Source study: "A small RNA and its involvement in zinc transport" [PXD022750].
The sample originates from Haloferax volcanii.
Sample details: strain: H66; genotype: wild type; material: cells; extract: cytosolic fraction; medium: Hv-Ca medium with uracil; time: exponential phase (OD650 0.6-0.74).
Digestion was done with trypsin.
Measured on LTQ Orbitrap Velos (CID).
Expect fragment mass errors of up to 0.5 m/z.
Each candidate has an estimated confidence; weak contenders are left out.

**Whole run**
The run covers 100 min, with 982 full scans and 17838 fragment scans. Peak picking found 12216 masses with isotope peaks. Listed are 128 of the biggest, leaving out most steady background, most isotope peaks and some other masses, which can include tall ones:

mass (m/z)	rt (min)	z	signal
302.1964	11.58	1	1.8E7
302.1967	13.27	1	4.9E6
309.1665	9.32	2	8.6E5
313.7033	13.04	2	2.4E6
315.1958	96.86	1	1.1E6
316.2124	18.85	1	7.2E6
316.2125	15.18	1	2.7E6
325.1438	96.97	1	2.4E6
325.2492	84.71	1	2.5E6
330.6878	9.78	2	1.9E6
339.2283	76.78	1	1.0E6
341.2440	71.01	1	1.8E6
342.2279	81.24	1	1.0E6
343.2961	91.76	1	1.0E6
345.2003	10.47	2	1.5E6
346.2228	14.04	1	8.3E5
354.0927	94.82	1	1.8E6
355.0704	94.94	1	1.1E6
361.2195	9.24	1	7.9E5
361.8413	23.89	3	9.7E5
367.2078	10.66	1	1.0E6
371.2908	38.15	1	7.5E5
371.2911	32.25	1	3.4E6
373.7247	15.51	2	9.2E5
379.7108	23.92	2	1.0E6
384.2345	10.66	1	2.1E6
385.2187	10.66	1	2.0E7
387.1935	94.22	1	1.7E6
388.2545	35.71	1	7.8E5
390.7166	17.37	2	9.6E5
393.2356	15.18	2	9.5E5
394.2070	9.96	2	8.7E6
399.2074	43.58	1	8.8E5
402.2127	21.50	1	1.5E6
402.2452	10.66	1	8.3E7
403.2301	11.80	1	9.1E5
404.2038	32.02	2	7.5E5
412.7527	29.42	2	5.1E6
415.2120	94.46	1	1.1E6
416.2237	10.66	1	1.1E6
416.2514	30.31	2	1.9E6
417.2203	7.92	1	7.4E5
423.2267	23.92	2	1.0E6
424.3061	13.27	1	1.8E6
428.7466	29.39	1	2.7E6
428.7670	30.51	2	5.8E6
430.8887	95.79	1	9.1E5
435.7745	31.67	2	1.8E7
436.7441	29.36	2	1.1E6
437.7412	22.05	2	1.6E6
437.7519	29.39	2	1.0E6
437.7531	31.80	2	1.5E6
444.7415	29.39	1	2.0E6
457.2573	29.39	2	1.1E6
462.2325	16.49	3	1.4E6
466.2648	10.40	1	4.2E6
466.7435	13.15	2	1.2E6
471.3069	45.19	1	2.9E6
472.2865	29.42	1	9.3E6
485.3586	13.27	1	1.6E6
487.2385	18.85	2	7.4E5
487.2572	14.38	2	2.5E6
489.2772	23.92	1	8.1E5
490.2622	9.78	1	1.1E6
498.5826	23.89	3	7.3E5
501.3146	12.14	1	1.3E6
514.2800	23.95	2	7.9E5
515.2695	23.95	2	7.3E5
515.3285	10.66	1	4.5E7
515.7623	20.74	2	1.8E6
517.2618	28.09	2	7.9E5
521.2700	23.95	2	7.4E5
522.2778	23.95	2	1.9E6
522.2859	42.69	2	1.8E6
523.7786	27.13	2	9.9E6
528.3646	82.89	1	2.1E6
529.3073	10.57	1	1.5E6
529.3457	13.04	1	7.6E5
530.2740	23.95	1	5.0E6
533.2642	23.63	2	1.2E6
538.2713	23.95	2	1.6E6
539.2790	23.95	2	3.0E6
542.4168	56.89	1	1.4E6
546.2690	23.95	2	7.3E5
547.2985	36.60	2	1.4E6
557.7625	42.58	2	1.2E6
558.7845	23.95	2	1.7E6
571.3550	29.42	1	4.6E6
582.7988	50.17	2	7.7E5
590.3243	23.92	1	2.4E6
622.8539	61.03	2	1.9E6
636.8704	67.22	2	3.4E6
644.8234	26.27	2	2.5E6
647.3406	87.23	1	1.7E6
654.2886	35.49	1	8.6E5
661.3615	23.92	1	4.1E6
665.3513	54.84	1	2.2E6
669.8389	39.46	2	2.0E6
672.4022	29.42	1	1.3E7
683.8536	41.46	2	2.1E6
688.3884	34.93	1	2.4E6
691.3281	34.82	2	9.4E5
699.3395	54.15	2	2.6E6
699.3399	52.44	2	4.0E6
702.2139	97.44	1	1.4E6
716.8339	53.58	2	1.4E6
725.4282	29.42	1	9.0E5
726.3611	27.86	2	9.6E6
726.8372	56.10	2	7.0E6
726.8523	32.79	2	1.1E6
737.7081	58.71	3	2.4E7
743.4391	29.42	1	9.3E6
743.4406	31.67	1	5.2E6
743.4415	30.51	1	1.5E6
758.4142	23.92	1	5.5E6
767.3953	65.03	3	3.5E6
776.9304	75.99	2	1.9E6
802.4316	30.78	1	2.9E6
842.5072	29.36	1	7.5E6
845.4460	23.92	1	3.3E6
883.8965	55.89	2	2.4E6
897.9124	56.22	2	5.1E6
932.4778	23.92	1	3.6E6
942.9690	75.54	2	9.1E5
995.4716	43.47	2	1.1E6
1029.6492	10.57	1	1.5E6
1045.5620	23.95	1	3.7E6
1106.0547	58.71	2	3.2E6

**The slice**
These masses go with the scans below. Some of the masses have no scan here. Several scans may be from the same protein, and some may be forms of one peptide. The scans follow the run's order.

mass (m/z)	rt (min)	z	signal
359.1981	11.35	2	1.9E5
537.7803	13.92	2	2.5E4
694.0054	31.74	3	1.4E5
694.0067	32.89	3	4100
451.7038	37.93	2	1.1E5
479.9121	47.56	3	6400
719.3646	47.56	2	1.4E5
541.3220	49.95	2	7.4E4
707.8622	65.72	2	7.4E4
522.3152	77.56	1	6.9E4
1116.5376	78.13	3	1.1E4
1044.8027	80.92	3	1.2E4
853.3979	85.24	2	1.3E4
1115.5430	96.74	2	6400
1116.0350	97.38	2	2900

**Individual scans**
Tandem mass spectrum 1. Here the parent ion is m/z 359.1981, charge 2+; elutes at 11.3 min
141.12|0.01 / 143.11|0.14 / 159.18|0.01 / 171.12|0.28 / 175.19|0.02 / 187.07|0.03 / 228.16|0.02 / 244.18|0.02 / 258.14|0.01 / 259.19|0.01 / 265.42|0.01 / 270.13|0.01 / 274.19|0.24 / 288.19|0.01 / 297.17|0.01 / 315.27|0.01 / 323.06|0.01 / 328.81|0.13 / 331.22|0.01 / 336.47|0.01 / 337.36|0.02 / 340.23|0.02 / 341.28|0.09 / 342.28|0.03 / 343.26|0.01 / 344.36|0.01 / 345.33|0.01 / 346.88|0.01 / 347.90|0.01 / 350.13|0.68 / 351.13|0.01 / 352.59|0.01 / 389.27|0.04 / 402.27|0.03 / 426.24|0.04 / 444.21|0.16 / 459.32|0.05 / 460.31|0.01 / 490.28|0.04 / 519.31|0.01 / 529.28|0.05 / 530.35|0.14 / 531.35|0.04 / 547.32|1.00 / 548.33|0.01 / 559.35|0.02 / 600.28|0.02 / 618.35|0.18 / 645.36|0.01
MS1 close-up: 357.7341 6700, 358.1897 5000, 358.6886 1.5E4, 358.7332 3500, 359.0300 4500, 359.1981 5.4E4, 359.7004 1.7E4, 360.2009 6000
Best match: VAGTDVR, probability 0.99
Source protein: ABC transporter ATP-binding protein (FQA18_08120, A0A558GBL3)
Labelled peaks:
* 143.11 = a(2)
* 171.12 = b(2)
* 175.19 = y(1)
* 228.16 = b(3)
* 274.19 = y(2)
* 350.13 = parent-H2O^2+
* 389.27 = y(3)
* 426.24 = b(5)-H2O
* 444.21 = b(5)
* 490.28 = y(4)
* 529.28 = y(5)-H2O
* 530.35 = y(5)-NH3
* 531.35 = y(5)-NH3 isotope
* 547.32 = y(5)
* 548.33 = y(5) isotope
* 618.35 = y(6)

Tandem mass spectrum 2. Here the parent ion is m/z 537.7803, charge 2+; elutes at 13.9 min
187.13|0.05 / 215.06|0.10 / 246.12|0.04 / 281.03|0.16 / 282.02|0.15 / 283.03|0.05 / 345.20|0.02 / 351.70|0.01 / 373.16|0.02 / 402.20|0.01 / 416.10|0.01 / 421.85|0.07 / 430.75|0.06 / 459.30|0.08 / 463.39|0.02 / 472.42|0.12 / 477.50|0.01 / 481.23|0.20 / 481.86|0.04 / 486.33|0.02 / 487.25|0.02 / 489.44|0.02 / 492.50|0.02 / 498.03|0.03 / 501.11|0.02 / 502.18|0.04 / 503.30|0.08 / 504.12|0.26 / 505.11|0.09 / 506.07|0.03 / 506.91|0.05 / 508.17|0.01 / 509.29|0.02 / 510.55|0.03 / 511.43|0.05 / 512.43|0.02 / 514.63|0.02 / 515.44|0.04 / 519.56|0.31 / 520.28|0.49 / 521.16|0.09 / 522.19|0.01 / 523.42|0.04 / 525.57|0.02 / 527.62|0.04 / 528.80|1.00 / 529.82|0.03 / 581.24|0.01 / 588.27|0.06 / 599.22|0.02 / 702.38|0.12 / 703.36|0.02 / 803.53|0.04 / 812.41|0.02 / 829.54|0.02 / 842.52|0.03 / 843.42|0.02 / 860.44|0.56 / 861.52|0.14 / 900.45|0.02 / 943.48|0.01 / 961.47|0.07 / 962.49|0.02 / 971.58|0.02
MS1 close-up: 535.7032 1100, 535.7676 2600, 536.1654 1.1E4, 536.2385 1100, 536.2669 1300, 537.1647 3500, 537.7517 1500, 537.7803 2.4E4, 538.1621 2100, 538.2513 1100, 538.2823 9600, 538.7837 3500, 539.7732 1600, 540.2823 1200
Best match: ITGTNENVAR, probability 0.99
Source protein: GMP synthase [glutamine-hydrolyzing] subunit B (guaA, A0A558GBI9)
Labelled peaks:
* 187.13 = a(2)
* 215.06 = b(2)
* 246.12 = y(2)
* 373.16 = b(4)
* 430.75 = y(8)^2+
* 459.30 = y(4)
* 472.42 = y(9)-H2O^2+
* 481.23 = y(9)^2+
* 487.25 = b(5)
* 528.80 = parent-H2O^2+
* 702.38 = y(6)
* 703.36 = y(6) isotope
* 803.53 = y(7)
* 829.54 = b(8)
* 860.44 = y(8)
* 861.52 = y(8) isotope
* 900.45 = b(9)
* 961.47 = y(9)
* 962.49 = y(9) isotope

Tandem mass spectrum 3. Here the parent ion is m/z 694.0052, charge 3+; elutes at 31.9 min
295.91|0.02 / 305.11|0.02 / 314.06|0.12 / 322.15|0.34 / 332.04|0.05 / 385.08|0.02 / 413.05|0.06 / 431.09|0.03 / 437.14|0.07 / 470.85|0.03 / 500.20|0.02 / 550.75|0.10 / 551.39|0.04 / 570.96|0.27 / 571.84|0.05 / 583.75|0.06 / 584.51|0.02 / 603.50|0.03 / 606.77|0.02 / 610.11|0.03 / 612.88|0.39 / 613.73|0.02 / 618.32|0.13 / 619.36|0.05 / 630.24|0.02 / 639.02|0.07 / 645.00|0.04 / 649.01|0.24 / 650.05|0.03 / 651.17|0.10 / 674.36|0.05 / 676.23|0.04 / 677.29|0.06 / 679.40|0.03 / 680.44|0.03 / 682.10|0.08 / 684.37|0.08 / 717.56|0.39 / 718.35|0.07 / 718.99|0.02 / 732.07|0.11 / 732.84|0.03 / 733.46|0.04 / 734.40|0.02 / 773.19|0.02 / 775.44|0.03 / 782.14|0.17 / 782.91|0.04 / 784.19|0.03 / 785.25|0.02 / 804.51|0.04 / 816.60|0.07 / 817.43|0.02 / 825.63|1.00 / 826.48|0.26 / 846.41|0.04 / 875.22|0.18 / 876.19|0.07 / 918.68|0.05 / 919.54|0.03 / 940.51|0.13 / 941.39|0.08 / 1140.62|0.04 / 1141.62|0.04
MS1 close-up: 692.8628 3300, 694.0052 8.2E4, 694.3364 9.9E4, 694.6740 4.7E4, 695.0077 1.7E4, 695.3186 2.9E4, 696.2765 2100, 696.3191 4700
Best match: (+42.01)-SDSVSEHRPPAAADSAATLR, probability 0.99
Source protein: ABC transporter ATP-binding protein (FQA18_08120, A0A558GBL3)
Labelled peaks:
* 314.06 = b(3)-H2O
* 332.04 = b(3)
* 431.09 = b(4)
* 500.20 = b(5)-H2O
* 550.75 = y(16)^3+
* 570.96 = y(12)^2+
* 603.50 = b(11)^2+
* 612.88 = y(18)^3+
* 618.32 = y(6)
* 619.36 = y(6) isotope
* 639.02 = b(12)^2+
* 649.01 = y(13)^2+
* 651.17 = y(19)^3+
* 674.36 = b(13)^2+
* 717.56 = y(14)^2+
* 732.07 = b(14)^2+
* 733.46 = y(7)
* 734.40 = y(7) isotope
* 775.44 = b(15)^2+
* 782.14 = y(15)^2+
* 784.19 = b(7)
* 804.51 = y(8)
* 825.63 = y(16)^2+
* 846.41 = b(17)^2+
* 875.22 = y(17)^2+ or y(9)
* 918.68 = y(18)^2+
* 940.51 = b(8)
* 941.39 = b(8) isotope
* 1140.62 = y(12)

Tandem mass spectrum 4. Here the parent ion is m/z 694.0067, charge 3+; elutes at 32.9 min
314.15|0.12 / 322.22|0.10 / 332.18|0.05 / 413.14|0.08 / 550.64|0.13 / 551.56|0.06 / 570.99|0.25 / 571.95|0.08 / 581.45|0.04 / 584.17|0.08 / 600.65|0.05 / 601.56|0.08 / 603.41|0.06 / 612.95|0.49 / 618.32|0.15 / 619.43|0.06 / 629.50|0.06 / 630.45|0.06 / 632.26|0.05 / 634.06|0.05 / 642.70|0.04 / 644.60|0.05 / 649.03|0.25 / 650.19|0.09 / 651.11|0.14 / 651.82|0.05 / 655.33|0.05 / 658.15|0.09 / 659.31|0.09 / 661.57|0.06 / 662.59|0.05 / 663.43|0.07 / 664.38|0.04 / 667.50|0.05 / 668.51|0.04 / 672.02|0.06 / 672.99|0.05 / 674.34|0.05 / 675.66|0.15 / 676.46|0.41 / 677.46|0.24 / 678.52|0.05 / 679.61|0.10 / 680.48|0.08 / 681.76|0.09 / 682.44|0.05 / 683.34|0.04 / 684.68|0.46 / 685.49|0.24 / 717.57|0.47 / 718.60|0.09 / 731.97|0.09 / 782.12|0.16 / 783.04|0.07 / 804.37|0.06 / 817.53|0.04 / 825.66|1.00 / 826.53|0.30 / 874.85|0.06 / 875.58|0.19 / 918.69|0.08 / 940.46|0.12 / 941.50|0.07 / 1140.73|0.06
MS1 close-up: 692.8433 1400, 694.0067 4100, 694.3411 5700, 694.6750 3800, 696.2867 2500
The same precursor as scan 3. Recurring here: that scan's y(12)^2+, y(13)^2+, y(14)^2+, y(15)^2+, y(16)^2+, y(18)^2+, y(18)^3+ and y(19)^3+.
Best match: (+42.01)-SDSVSEHRPPAAADSAATLR, probability 0.99
Source protein: ABC transporter ATP-binding protein (FQA18_08120, A0A558GBL3)
Labelled peaks:
* 314.15 = b(3)-H2O
* 332.18 = b(3)
* 413.14 = b(4)-H2O
* 570.99 = y(12)^2+
* 603.41 = b(11)^2+
* 612.95 = y(18)^3+
* 618.32 = y(6)
* 619.43 = y(6) isotope
* 649.03 = y(13)^2+
* 651.11 = y(19)^3+
* 674.34 = b(13)^2+
* 717.57 = y(14)^2+
* 731.97 = b(14)^2+
* 782.12 = y(15)^2+
* 804.37 = y(8)
* 825.66 = y(16)^2+
* 875.58 = y(9)
* 918.69 = y(18)^2+
* 940.46 = b(8)
* 941.50 = b(8) isotope
* 1140.73 = y(12)

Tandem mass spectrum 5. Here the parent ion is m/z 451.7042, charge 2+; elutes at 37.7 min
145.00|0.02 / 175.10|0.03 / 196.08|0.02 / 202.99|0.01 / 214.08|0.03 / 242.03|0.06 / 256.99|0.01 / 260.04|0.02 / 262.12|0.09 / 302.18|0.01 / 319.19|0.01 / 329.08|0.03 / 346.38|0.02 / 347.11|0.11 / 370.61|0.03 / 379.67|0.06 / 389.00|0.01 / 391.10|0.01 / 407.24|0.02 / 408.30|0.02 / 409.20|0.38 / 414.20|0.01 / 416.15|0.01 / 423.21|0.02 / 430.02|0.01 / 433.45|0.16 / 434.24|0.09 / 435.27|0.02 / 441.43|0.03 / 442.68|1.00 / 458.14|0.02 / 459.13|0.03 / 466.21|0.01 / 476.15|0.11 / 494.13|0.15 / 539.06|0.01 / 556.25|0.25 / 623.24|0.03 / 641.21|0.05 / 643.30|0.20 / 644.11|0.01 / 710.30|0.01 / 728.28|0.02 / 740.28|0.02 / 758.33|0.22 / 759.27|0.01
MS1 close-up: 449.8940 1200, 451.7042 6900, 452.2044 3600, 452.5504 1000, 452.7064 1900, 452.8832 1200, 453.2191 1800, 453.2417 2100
Best match: GSDSFFSR, probability 0.99
Source protein: ABC transporter ATP-binding protein (FQA18_08120, A0A558GBL3)
Labelled peaks:
* 145.00 = b(2)
* 175.10 = y(1)
* 242.03 = b(3)-H2O
* 260.04 = b(3)
* 262.12 = y(2)
* 329.08 = b(4)-H2O
* 347.11 = b(4)
* 370.61 = y(6)-H2O^2+
* 379.67 = y(6)^2+
* 409.20 = y(3)
* 423.21 = y(7)^2+
* 442.68 = parent-H2O^2+
* 476.15 = b(5)-H2O
* 494.13 = b(5)
* 556.25 = y(4)
* 623.24 = b(6)-H2O
* 641.21 = b(6)
* 643.30 = y(5)
* 644.11 = y(5) isotope
* 728.28 = b(7)
* 740.28 = y(6)-H2O
* 758.33 = y(6)
* 759.27 = y(6) isotope

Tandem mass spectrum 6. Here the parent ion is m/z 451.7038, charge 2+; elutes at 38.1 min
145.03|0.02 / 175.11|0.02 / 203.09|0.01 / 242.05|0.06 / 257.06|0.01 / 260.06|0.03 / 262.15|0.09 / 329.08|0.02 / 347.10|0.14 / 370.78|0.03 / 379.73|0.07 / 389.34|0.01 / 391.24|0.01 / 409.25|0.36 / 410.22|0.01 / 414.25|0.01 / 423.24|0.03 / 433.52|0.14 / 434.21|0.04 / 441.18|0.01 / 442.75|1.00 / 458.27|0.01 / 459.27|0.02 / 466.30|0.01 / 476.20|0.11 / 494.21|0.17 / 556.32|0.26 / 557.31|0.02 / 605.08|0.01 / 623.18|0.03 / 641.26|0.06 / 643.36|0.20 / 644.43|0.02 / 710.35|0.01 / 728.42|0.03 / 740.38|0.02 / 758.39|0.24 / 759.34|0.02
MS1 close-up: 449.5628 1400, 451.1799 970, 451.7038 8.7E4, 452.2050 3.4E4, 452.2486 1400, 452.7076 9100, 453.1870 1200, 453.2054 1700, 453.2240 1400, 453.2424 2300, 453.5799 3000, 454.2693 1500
Same precursor as scan 5 and at about the same time. The peaks in common include scan 5's y(1), y(2), y(3), y(4), y(5), y(6), y(6)^2+ and y(7)^2+.
Best match: GSDSFFSR, probability 0.99
Source protein: ABC transporter ATP-binding protein (FQA18_08120, A0A558GBL3)
Labelled peaks:
* 145.03 = b(2)
* 175.11 = y(1)
* 242.05 = b(3)-H2O
* 260.06 = b(3)
* 262.15 = y(2)
* 329.08 = b(4)-H2O
* 347.10 = b(4)
* 370.78 = y(6)-H2O^2+
* 379.73 = y(6)^2+
* 409.25 = y(3)
* 410.22 = y(3) isotope
* 423.24 = y(7)^2+
* 442.75 = parent-H2O^2+
* 476.20 = b(5)-H2O
* 494.21 = b(5)
* 556.32 = y(4)
* 557.31 = y(4) isotope
* 623.18 = b(6)-H2O
* 641.26 = b(6)
* 643.36 = y(5)
* 644.43 = y(5) isotope
* 728.42 = b(7)
* 758.39 = y(6)
* 759.34 = y(6) isotope

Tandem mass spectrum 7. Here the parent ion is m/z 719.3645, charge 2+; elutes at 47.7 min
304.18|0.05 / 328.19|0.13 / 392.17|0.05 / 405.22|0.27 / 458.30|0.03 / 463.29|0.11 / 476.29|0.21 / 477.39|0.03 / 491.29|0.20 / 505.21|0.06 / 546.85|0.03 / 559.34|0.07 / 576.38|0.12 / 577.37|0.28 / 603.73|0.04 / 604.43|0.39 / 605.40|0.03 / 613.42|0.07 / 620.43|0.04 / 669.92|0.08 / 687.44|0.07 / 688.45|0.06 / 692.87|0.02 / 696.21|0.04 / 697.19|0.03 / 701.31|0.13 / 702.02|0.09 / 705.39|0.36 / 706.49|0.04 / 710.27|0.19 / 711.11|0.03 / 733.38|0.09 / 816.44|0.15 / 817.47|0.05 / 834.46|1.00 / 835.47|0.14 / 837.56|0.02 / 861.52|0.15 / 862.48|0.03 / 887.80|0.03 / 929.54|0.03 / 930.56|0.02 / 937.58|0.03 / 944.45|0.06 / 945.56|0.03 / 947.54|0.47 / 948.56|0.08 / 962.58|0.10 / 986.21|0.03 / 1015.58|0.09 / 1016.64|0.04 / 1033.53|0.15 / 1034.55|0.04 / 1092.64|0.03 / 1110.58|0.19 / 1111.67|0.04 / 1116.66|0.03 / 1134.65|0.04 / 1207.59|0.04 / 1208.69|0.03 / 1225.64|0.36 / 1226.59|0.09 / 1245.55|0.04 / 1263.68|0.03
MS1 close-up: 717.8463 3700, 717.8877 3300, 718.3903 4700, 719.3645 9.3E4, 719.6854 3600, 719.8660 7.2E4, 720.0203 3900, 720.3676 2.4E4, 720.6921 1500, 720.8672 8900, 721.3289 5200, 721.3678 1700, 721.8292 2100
Best match: VLDYIEQTATER, probability 0.99
Source protein: ABC transporter ATP-binding protein (FQA18_08120, A0A558GBL3)
Labelled peaks:
* 304.18 = y(2)
* 328.19 = b(3)
* 405.22 = y(3)
* 458.30 = y(4)-H2O
* 463.29 = a(4)
* 476.29 = y(4)
* 477.39 = y(4) isotope
* 491.29 = b(4)
* 559.34 = y(5)-H2O
* 576.38 = a(5)
* 577.37 = y(5)
* 604.43 = b(5)
* 605.40 = b(5) isotope
* 613.42 = y(10)^2+
* 669.92 = y(11)^2+
* 687.44 = y(6)-H2O
* 705.39 = y(6)
* 706.49 = y(6) isotope
* 710.27 = parent-H2O^2+
* 733.38 = b(6)
* 816.44 = y(7)-H2O
* 834.46 = y(7)
* 835.47 = y(7) isotope
* 861.52 = b(7)
* 862.48 = b(7) isotope
* 929.54 = y(8)-H2O
* 944.45 = b(8)-H2O
* 947.54 = y(8)
* 948.56 = y(8) isotope
* 962.58 = b(8)
* 1015.58 = b(9)-H2O
* 1033.53 = b(9)
* 1034.55 = b(9) isotope
* 1092.64 = y(9)-H2O
* 1110.58 = y(9)
* 1111.67 = y(9) isotope
* 1116.66 = b(10)-H2O
* 1134.65 = b(10)
* 1207.59 = y(10)-H2O
* 1225.64 = y(10)
* 1226.59 = y(10) isotope
* 1245.55 = b(11)-H2O
* 1263.68 = b(11)

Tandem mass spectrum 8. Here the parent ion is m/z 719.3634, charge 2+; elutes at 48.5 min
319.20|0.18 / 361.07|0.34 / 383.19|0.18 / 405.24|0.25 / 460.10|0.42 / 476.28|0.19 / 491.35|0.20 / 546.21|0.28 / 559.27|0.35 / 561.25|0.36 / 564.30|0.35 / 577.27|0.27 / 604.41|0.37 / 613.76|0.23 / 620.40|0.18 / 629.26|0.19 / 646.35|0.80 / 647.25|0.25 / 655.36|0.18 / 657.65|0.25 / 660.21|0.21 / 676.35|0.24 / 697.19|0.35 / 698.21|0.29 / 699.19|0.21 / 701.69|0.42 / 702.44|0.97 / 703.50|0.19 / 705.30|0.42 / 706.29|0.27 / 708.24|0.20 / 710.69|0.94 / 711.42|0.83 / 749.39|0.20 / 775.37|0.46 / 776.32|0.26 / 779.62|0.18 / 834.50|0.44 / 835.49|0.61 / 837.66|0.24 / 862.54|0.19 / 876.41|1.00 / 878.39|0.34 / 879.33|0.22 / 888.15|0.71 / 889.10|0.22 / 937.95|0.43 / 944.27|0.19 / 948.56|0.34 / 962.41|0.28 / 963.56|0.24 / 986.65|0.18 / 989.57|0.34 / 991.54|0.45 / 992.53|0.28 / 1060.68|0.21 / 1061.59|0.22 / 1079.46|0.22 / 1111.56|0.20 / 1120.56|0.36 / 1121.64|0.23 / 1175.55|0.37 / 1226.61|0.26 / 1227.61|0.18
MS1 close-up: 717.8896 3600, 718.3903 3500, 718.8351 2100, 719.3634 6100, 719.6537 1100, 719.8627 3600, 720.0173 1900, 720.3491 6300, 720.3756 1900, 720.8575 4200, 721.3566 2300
The same precursor as scan 7. Recurring here: scan 7's b(4), b(5), b(8), y(3), y(4), y(5), y(6) and y(7).
Best match: VLDYIEQTATER, probability 0.90
Source protein: ABC transporter ATP-binding protein (FQA18_08120, A0A558GBL3)
Labelled peaks:
* 405.24 = y(3)
* 476.28 = y(4)
* 491.35 = b(4)
* 577.27 = y(5)
* 604.41 = b(5)
* 705.30 = y(6)
* 710.69 = parent-H2O^2+
* 834.50 = y(7)
* 962.41 = b(8)

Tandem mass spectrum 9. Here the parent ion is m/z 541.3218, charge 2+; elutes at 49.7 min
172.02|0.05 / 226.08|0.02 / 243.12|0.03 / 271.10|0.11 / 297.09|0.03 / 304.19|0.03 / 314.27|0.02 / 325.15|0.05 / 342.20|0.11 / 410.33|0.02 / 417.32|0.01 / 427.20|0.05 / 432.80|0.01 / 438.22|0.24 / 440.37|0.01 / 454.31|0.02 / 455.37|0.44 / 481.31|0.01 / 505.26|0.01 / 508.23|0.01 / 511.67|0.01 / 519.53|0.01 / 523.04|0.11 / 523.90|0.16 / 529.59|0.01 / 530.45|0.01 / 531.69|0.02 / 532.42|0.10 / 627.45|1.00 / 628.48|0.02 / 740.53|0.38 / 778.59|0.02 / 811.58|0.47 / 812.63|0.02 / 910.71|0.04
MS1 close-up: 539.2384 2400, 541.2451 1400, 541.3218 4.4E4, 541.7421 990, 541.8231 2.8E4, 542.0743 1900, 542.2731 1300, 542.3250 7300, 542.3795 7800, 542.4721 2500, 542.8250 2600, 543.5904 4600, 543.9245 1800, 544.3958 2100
Best match: GNVALPLIER, probability 0.99
Source protein: ABC transporter ATP-binding protein (FQA18_08120, A0A558GBL3)
Labelled peaks:
* 172.02 = b(2)
* 243.12 = a(3)
* 271.10 = b(3)
* 304.19 = y(2)
* 325.15 = b(4)-NH3
* 342.20 = b(4)
* 417.32 = y(3)
* 438.22 = b(5)-NH3
* 455.37 = b(5)
* 532.42 = parent-H2O^2+
* 627.45 = y(5)
* 628.48 = y(5) isotope
* 740.53 = y(6)
* 778.59 = b(8)
* 811.58 = y(7)
* 812.63 = y(7) isotope
* 910.71 = y(8)

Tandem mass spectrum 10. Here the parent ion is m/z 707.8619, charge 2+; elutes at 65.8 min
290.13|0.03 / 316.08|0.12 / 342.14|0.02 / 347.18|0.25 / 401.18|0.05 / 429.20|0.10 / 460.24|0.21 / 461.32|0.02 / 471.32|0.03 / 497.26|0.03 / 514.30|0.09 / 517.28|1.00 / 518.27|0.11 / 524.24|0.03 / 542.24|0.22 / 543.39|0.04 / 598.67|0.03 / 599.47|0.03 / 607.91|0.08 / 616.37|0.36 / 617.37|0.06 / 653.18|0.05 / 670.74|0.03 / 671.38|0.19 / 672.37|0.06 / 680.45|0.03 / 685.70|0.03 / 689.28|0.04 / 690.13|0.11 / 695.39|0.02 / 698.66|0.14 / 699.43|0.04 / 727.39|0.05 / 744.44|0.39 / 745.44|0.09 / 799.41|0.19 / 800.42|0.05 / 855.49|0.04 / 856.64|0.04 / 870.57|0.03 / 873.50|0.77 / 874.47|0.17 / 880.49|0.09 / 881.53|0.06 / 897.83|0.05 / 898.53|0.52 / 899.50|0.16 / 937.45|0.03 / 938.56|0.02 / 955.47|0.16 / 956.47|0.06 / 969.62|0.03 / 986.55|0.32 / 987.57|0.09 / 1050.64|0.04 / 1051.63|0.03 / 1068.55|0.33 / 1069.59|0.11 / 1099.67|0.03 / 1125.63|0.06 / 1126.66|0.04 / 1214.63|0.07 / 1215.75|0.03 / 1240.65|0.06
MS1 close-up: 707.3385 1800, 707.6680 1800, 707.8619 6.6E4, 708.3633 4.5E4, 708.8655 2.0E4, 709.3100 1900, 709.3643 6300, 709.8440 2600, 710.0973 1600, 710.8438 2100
Best match: AEDLLEQVGLGDR, probability 0.99
Source protein: ABC transporter ATP-binding protein (FQA18_08120, A0A558GBL3)
Labelled peaks:
* 290.13 = y(2)
* 316.08 = b(3)
* 347.18 = y(3)
* 401.18 = a(4)
* 429.20 = b(4)
* 460.24 = y(4)
* 461.32 = y(4) isotope
* 514.30 = a(5)
* 517.28 = y(5)
* 518.27 = y(5) isotope
* 524.24 = b(5)-H2O
* 542.24 = b(5)
* 543.39 = b(5) isotope
* 607.91 = y(11)^2+
* 616.37 = y(6)
* 617.37 = y(6) isotope
* 671.38 = b(6)
* 698.66 = parent-H2O^2+
* 727.39 = y(7)-NH3
* 744.44 = y(7)
* 745.44 = y(7) isotope
* 799.41 = b(7)
* 800.42 = b(7) isotope
* 855.49 = y(8)-H2O
* 873.50 = y(8)
* 874.47 = y(8) isotope
* 880.49 = b(8)-H2O
* 898.53 = b(8)
* 899.50 = b(8) isotope
* 937.45 = b(9)-H2O
* 955.47 = b(9)
* 956.47 = b(9) isotope
* 986.55 = y(9)
* 987.57 = y(9) isotope
* 1050.64 = b(10)-H2O
* 1068.55 = b(10)
* 1069.59 = b(10) isotope
* 1099.67 = y(10)
* 1125.63 = b(11)
* 1126.66 = b(11) isotope
* 1214.63 = y(11)
* 1215.75 = y(11) isotope
* 1240.65 = b(12)

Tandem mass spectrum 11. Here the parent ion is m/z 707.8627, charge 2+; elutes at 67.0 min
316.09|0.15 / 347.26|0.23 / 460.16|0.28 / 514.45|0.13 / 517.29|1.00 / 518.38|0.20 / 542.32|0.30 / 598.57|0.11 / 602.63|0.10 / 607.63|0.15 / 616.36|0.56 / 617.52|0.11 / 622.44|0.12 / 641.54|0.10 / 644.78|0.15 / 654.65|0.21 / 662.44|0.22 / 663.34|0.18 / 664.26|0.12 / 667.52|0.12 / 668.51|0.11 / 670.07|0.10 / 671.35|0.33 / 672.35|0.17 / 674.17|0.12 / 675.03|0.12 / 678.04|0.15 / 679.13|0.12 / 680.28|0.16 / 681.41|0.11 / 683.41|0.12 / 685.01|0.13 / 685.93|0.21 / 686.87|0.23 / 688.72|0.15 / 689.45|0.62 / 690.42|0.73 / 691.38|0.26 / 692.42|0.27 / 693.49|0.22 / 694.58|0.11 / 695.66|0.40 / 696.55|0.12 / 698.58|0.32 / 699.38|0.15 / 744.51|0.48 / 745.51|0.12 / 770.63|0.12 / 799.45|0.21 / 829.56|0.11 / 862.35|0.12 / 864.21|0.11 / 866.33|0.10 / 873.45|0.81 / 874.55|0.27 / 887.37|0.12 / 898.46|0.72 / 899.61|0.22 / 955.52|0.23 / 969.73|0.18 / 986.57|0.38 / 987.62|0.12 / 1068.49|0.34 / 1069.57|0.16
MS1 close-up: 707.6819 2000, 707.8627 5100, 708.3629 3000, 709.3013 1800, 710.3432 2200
The same precursor as scan 10. Recurring here: that scan's b(10), y(3), y(4), y(5), y(6), y(7), y(8) and y(9).
Best match: AEDLLEQVGLGDR, probability 0.99
Source protein: ABC transporter ATP-binding protein (FQA18_08120, A0A558GBL3)
Labelled peaks:
* 316.09 = b(3)
* 347.26 = y(3)
* 460.16 = y(4)
* 517.29 = y(5)
* 518.38 = y(5) isotope
* 542.32 = b(5)
* 616.36 = y(6)
* 617.52 = y(6) isotope
* 671.35 = b(6)
* 672.35 = b(6) isotope
* 698.58 = parent-H2O^2+
* 744.51 = y(7)
* 745.51 = y(7) isotope
* 799.45 = b(7)
* 873.45 = y(8)
* 874.55 = y(8) isotope
* 898.46 = b(8)
* 899.61 = b(8) isotope
* 955.52 = b(9)
* 986.57 = y(9)
* 987.62 = y(9) isotope
* 1068.49 = b(10)
* 1069.57 = b(10) isotope

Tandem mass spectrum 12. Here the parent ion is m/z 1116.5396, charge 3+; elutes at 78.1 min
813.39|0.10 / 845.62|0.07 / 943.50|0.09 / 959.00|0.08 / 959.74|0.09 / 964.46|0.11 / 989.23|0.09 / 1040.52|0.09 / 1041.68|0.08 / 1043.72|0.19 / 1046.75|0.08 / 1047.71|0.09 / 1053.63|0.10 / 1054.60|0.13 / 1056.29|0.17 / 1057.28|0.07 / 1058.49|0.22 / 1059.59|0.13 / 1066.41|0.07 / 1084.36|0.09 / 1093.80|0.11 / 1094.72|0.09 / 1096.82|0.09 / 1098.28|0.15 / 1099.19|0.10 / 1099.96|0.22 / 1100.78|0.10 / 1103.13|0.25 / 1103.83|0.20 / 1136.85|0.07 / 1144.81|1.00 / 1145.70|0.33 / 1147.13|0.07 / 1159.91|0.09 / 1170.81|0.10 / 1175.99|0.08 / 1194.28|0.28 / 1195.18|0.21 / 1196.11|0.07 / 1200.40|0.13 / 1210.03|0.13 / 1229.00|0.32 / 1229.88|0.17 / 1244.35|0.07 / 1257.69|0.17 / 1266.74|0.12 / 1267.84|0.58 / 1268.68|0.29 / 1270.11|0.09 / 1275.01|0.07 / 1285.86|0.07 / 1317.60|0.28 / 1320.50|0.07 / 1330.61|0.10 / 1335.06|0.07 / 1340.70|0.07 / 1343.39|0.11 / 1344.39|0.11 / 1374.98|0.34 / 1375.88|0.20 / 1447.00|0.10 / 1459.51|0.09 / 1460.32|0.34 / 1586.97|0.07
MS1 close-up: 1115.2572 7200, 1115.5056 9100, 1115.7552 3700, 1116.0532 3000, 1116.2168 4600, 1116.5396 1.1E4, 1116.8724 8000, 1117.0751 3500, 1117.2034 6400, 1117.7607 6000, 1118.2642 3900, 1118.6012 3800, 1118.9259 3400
Best match: GQELGLDVFVPVDDKGEFTEQGGDYAGTFVR with an M+2 precursor, probability 0.80 or GQELGLDVFVPVDDKGEFTEQ(+0.98)GGDYAGTFVR with an M+1 precursor, probability 0.10
Source protein: Isoleucine--tRNA ligase (ileS, A0A8T5C1Z4)
Labelled peaks (first sequence):
* 813.39 = y(7)
* 845.62 = y(23)^3+
* 989.23 = y(18)^2+
* 1040.52 = b(10)-H2O
* 1041.68 = b(10)-H2O isotope
* 1046.75 = y(19)^2+
* 1058.49 = b(10)
* 1059.59 = b(10) isotope
* 1144.81 = y(21)^2+
* 1194.28 = y(22)^2+
* 1210.03 = b(23)^2+
* 1267.84 = y(23)^2+
* 1317.60 = y(24)^2+
* 1374.98 = y(25)^2+

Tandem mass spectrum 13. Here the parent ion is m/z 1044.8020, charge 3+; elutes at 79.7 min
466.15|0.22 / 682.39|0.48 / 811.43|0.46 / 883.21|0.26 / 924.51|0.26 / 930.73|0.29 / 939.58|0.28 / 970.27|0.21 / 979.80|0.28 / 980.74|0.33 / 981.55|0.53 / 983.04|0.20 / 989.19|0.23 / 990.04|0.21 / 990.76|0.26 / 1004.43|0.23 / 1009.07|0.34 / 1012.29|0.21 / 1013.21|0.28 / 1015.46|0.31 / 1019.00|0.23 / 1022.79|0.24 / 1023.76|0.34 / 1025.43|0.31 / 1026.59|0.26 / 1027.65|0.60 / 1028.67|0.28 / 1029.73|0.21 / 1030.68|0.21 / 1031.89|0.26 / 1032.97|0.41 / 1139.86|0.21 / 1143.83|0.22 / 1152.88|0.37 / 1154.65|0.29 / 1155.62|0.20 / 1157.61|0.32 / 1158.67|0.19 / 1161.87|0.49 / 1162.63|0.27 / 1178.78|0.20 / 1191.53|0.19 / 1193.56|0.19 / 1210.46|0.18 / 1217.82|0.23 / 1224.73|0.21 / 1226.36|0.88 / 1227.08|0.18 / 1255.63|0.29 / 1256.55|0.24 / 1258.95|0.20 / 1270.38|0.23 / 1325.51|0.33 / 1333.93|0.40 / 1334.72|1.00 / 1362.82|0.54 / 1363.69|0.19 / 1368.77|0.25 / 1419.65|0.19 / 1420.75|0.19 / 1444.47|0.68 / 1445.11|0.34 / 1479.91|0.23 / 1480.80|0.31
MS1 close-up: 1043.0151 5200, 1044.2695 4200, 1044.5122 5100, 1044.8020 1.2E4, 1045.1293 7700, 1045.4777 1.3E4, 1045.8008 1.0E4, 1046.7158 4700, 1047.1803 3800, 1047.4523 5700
Best match: HVSGADFEGGTVYVDTELTDDIESEGYAR, probability 0.90
Source protein: Isoleucine--tRNA ligase (ileS, A0A8T5C1Z4)
Labelled peaks:
* 682.39 = y(6)
* 811.43 = y(7)
* 883.21 = b(17)^2+
* 924.51 = y(8)
* 930.73 = b(18)-H2O^2+
* 939.58 = b(18)^2+
* 1154.65 = y(10)
* 1155.62 = y(10) isotope
* 1157.61 = b(12)
* 1158.67 = b(12) isotope
* 1161.87 = b(22)^2+
* 1210.46 = y(22)^2+
* 1226.36 = b(23)^2+
* 1255.63 = y(11)
* 1256.55 = y(11) isotope
* 1333.93 = b(25)^2+
* 1362.82 = b(26)^2+
* 1368.77 = y(12)
* 1419.65 = b(14)
* 1420.75 = b(14) isotope
* 1444.47 = b(27)^2+
* 1479.91 = b(28)^2+

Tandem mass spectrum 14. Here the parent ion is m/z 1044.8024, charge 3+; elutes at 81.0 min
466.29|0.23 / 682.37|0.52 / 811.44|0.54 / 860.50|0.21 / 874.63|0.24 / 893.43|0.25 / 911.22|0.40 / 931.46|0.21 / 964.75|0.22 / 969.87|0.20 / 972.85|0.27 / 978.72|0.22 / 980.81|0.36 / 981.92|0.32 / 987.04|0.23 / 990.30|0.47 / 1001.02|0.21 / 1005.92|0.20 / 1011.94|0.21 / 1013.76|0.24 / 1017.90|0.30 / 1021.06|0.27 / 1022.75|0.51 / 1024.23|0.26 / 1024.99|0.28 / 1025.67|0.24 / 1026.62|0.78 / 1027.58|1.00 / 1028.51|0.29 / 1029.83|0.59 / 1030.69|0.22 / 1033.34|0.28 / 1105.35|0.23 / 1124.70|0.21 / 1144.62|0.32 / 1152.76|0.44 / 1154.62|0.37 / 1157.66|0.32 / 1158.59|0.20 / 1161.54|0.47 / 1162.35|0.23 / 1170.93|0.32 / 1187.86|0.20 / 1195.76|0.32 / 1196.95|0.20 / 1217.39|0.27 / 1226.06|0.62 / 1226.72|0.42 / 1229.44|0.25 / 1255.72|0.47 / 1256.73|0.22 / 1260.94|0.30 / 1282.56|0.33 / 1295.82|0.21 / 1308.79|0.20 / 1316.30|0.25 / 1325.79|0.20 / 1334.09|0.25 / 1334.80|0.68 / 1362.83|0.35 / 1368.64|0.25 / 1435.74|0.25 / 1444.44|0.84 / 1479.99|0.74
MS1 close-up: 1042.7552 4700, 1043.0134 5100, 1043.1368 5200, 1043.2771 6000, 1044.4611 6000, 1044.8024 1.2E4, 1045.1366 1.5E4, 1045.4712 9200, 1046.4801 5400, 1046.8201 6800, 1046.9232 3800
The same precursor as scan 13. Recurring here: that scan's b(26)^2+, b(27)^2+, b(28)^2+, y(6), y(7), y(10), y(11) and y(12).
Best match: HVSGADFEGGTVYVDTELTDDIESEGYAR, probability 0.90
Source protein: Isoleucine--tRNA ligase (ileS, A0A8T5C1Z4)
Labelled peaks:
* 466.29 = y(4)
* 682.37 = y(6)
* 811.44 = y(7)
* 990.30 = b(19)^2+
* 1105.35 = b(21)^2+
* 1152.76 = b(22)-H2O^2+
* 1154.62 = y(10)
* 1157.66 = b(12)
* 1158.59 = b(12) isotope
* 1161.54 = b(22)^2+
* 1217.39 = b(23)-H2O^2+
* 1226.06 = b(23)^2+
* 1255.72 = y(11)
* 1256.73 = y(11) isotope
* 1334.09 = b(25)^2+
* 1362.83 = b(26)^2+
* 1368.64 = y(12)
* 1444.44 = b(27)^2+
* 1479.99 = b(28)^2+

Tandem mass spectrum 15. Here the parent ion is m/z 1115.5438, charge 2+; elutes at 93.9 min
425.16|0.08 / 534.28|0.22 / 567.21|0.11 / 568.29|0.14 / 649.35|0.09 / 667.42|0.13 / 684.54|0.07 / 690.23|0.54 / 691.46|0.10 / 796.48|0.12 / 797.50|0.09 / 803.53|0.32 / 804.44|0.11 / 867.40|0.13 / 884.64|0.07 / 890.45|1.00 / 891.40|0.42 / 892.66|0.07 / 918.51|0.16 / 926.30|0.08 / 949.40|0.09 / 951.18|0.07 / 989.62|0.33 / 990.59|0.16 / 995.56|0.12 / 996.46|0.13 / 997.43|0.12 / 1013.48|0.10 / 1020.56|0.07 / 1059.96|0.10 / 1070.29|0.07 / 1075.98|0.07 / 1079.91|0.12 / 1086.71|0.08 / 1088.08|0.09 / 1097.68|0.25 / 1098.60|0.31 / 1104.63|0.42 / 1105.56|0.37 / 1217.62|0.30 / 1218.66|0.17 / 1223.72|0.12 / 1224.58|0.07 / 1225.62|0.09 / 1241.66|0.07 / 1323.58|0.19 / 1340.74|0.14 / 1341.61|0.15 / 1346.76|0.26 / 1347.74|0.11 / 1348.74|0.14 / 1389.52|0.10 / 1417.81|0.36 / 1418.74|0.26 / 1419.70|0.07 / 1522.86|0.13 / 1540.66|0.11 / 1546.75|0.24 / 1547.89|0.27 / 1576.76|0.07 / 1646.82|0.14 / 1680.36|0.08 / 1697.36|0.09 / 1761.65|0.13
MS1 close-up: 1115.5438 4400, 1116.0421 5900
Best match: QLDLDVEAEIDVSLGVDDER, probability 0.99
Source protein: Isoleucine--tRNA ligase (ileS, A0A8T5C1Z4)
Labelled peaks:
* 534.28 = y(4)
* 567.21 = b(5)-H2O
* 568.29 = b(5)-NH3
* 667.42 = b(6)-NH3
* 684.54 = b(6)
* 690.23 = y(6)
* 796.48 = b(7)-NH3
* 803.53 = y(7)
* 804.44 = y(7) isotope
* 867.40 = b(8)-NH3
* 884.64 = b(8)
* 890.45 = y(8)
* 891.40 = y(8) isotope
* 989.62 = y(9)
* 990.59 = y(9) isotope
* 995.56 = b(9)-H2O
* 996.46 = b(9)-NH3
* 1013.48 = b(9)
* 1086.71 = y(10)-H2O
* 1098.60 = a(10)
* 1104.63 = y(10)
* 1105.56 = y(10) isotope
* 1217.62 = y(11)
* 1218.66 = y(11) isotope
* 1223.72 = b(11)-H2O
* 1241.66 = b(11)
* 1340.74 = b(12)
* 1341.61 = b(12) isotope
* 1346.76 = y(12)
* 1347.74 = y(12) isotope
* 1417.81 = y(13)
* 1418.74 = y(13) isotope
* 1522.86 = b(14)-H2O
* 1546.75 = y(14)
* 1547.89 = y(14) isotope

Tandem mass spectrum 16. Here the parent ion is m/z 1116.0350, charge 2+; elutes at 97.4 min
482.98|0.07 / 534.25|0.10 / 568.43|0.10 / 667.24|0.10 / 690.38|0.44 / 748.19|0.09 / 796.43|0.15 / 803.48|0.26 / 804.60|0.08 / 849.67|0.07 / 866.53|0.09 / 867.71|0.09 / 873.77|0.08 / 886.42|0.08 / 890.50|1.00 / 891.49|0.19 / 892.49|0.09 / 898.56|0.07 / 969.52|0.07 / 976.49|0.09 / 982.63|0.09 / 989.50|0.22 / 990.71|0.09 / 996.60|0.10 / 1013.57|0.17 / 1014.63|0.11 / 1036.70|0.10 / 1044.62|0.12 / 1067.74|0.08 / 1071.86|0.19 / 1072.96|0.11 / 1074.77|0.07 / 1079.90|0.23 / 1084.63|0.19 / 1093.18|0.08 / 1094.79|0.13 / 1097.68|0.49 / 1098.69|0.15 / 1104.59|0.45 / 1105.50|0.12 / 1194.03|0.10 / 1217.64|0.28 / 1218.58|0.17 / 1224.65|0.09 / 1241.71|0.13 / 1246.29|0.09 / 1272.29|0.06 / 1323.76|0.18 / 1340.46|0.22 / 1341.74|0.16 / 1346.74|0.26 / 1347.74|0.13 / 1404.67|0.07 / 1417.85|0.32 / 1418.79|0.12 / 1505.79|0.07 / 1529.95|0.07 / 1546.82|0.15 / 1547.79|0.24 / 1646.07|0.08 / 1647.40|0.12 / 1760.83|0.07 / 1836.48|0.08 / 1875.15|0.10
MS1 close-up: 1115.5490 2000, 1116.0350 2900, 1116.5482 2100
Best match: QLDLDVEAEIDVSLGVDDER with an M+1 precursor, probability 0.85 or Q(+0.98)LDLDVEAEIDVSLGVDDER, probability 0.05
Source protein: Isoleucine--tRNA ligase (ileS, A0A8T5C1Z4)
Labelled peaks (first sequence):
* 534.25 = y(4)
* 568.43 = b(5)-NH3
* 690.38 = y(6)
* 796.43 = b(7)-NH3
* 803.48 = y(7)
* 804.60 = y(7) isotope
* 866.53 = b(8)-H2O
* 890.50 = y(8)
* 891.49 = y(8) isotope
* 989.50 = y(9)
* 996.60 = b(9)-NH3
* 1013.57 = b(9)
* 1014.63 = b(9) isotope
* 1104.59 = y(10)
* 1105.50 = y(10) isotope
* 1217.64 = y(11)
* 1218.58 = y(11) isotope
* 1224.65 = b(11)-NH3
* 1241.71 = b(11)
* 1323.76 = b(12)-NH3
* 1346.74 = y(12)
* 1347.74 = y(12) isotope
* 1417.85 = y(13)
* 1418.79 = y(13) isotope
* 1546.82 = y(14)
* 1760.83 = y(16)

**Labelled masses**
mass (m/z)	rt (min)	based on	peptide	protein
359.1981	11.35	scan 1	VAGTDVR	ABC transporter ATP-binding protein (A0A558GBL3)
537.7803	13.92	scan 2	ITGTNENVAR	guaA
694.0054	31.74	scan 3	(+42.01)-SDSVSEHRPPAAADSAATLR	ABC transporter ATP-binding protein (A0A558GBL3)
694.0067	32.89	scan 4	(+42.01)-SDSVSEHRPPAAADSAATLR	ABC transporter ATP-binding protein (A0A558GBL3)
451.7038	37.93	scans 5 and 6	GSDSFFSR	ABC transporter ATP-binding protein (A0A558GBL3)
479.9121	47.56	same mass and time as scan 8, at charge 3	VLDYIEQTATER	ABC transporter ATP-binding protein (A0A558GBL3)
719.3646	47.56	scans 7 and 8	VLDYIEQTATER	ABC transporter ATP-binding protein (A0A558GBL3)
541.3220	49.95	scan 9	GNVALPLIER	ABC transporter ATP-binding protein (A0A558GBL3)
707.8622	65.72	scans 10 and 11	AEDLLEQVGLGDR	ABC transporter ATP-binding protein (A0A558GBL3)
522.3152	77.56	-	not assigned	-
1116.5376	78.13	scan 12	GQELGLDVFVPVDDKGEFTEQGGDYAGTFVR with an M+2 precursor (uncertain)	ileS
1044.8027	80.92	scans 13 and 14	HVSGADFEGGTVYVDTELTDDIESEGYAR	ileS
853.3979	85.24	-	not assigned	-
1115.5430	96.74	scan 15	QLDLDVEAEIDVSLGVDDER	ileS
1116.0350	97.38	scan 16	QLDLDVEAEIDVSLGVDDER with an M+1 precursor	ileS

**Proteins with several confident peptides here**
- Scans 1, 3, 4, 5, 6, 7, 8, 9, 10 and 11: 6 peptides of ABC transporter ATP-binding protein (FQA18_08120, A0A558GBL3). These scans cover residues 2-21, 32-39, 92-98, 130-139, 150-162 and 208-219 of its 249 residues.
- Scans 12, 13, 14, 15 and 16: 3 peptides of Isoleucine--tRNA ligase (ileS, A0A8T5C1Z4). These scans cover residues 337-367, 935-963 and 975-994 of its 1043 residues.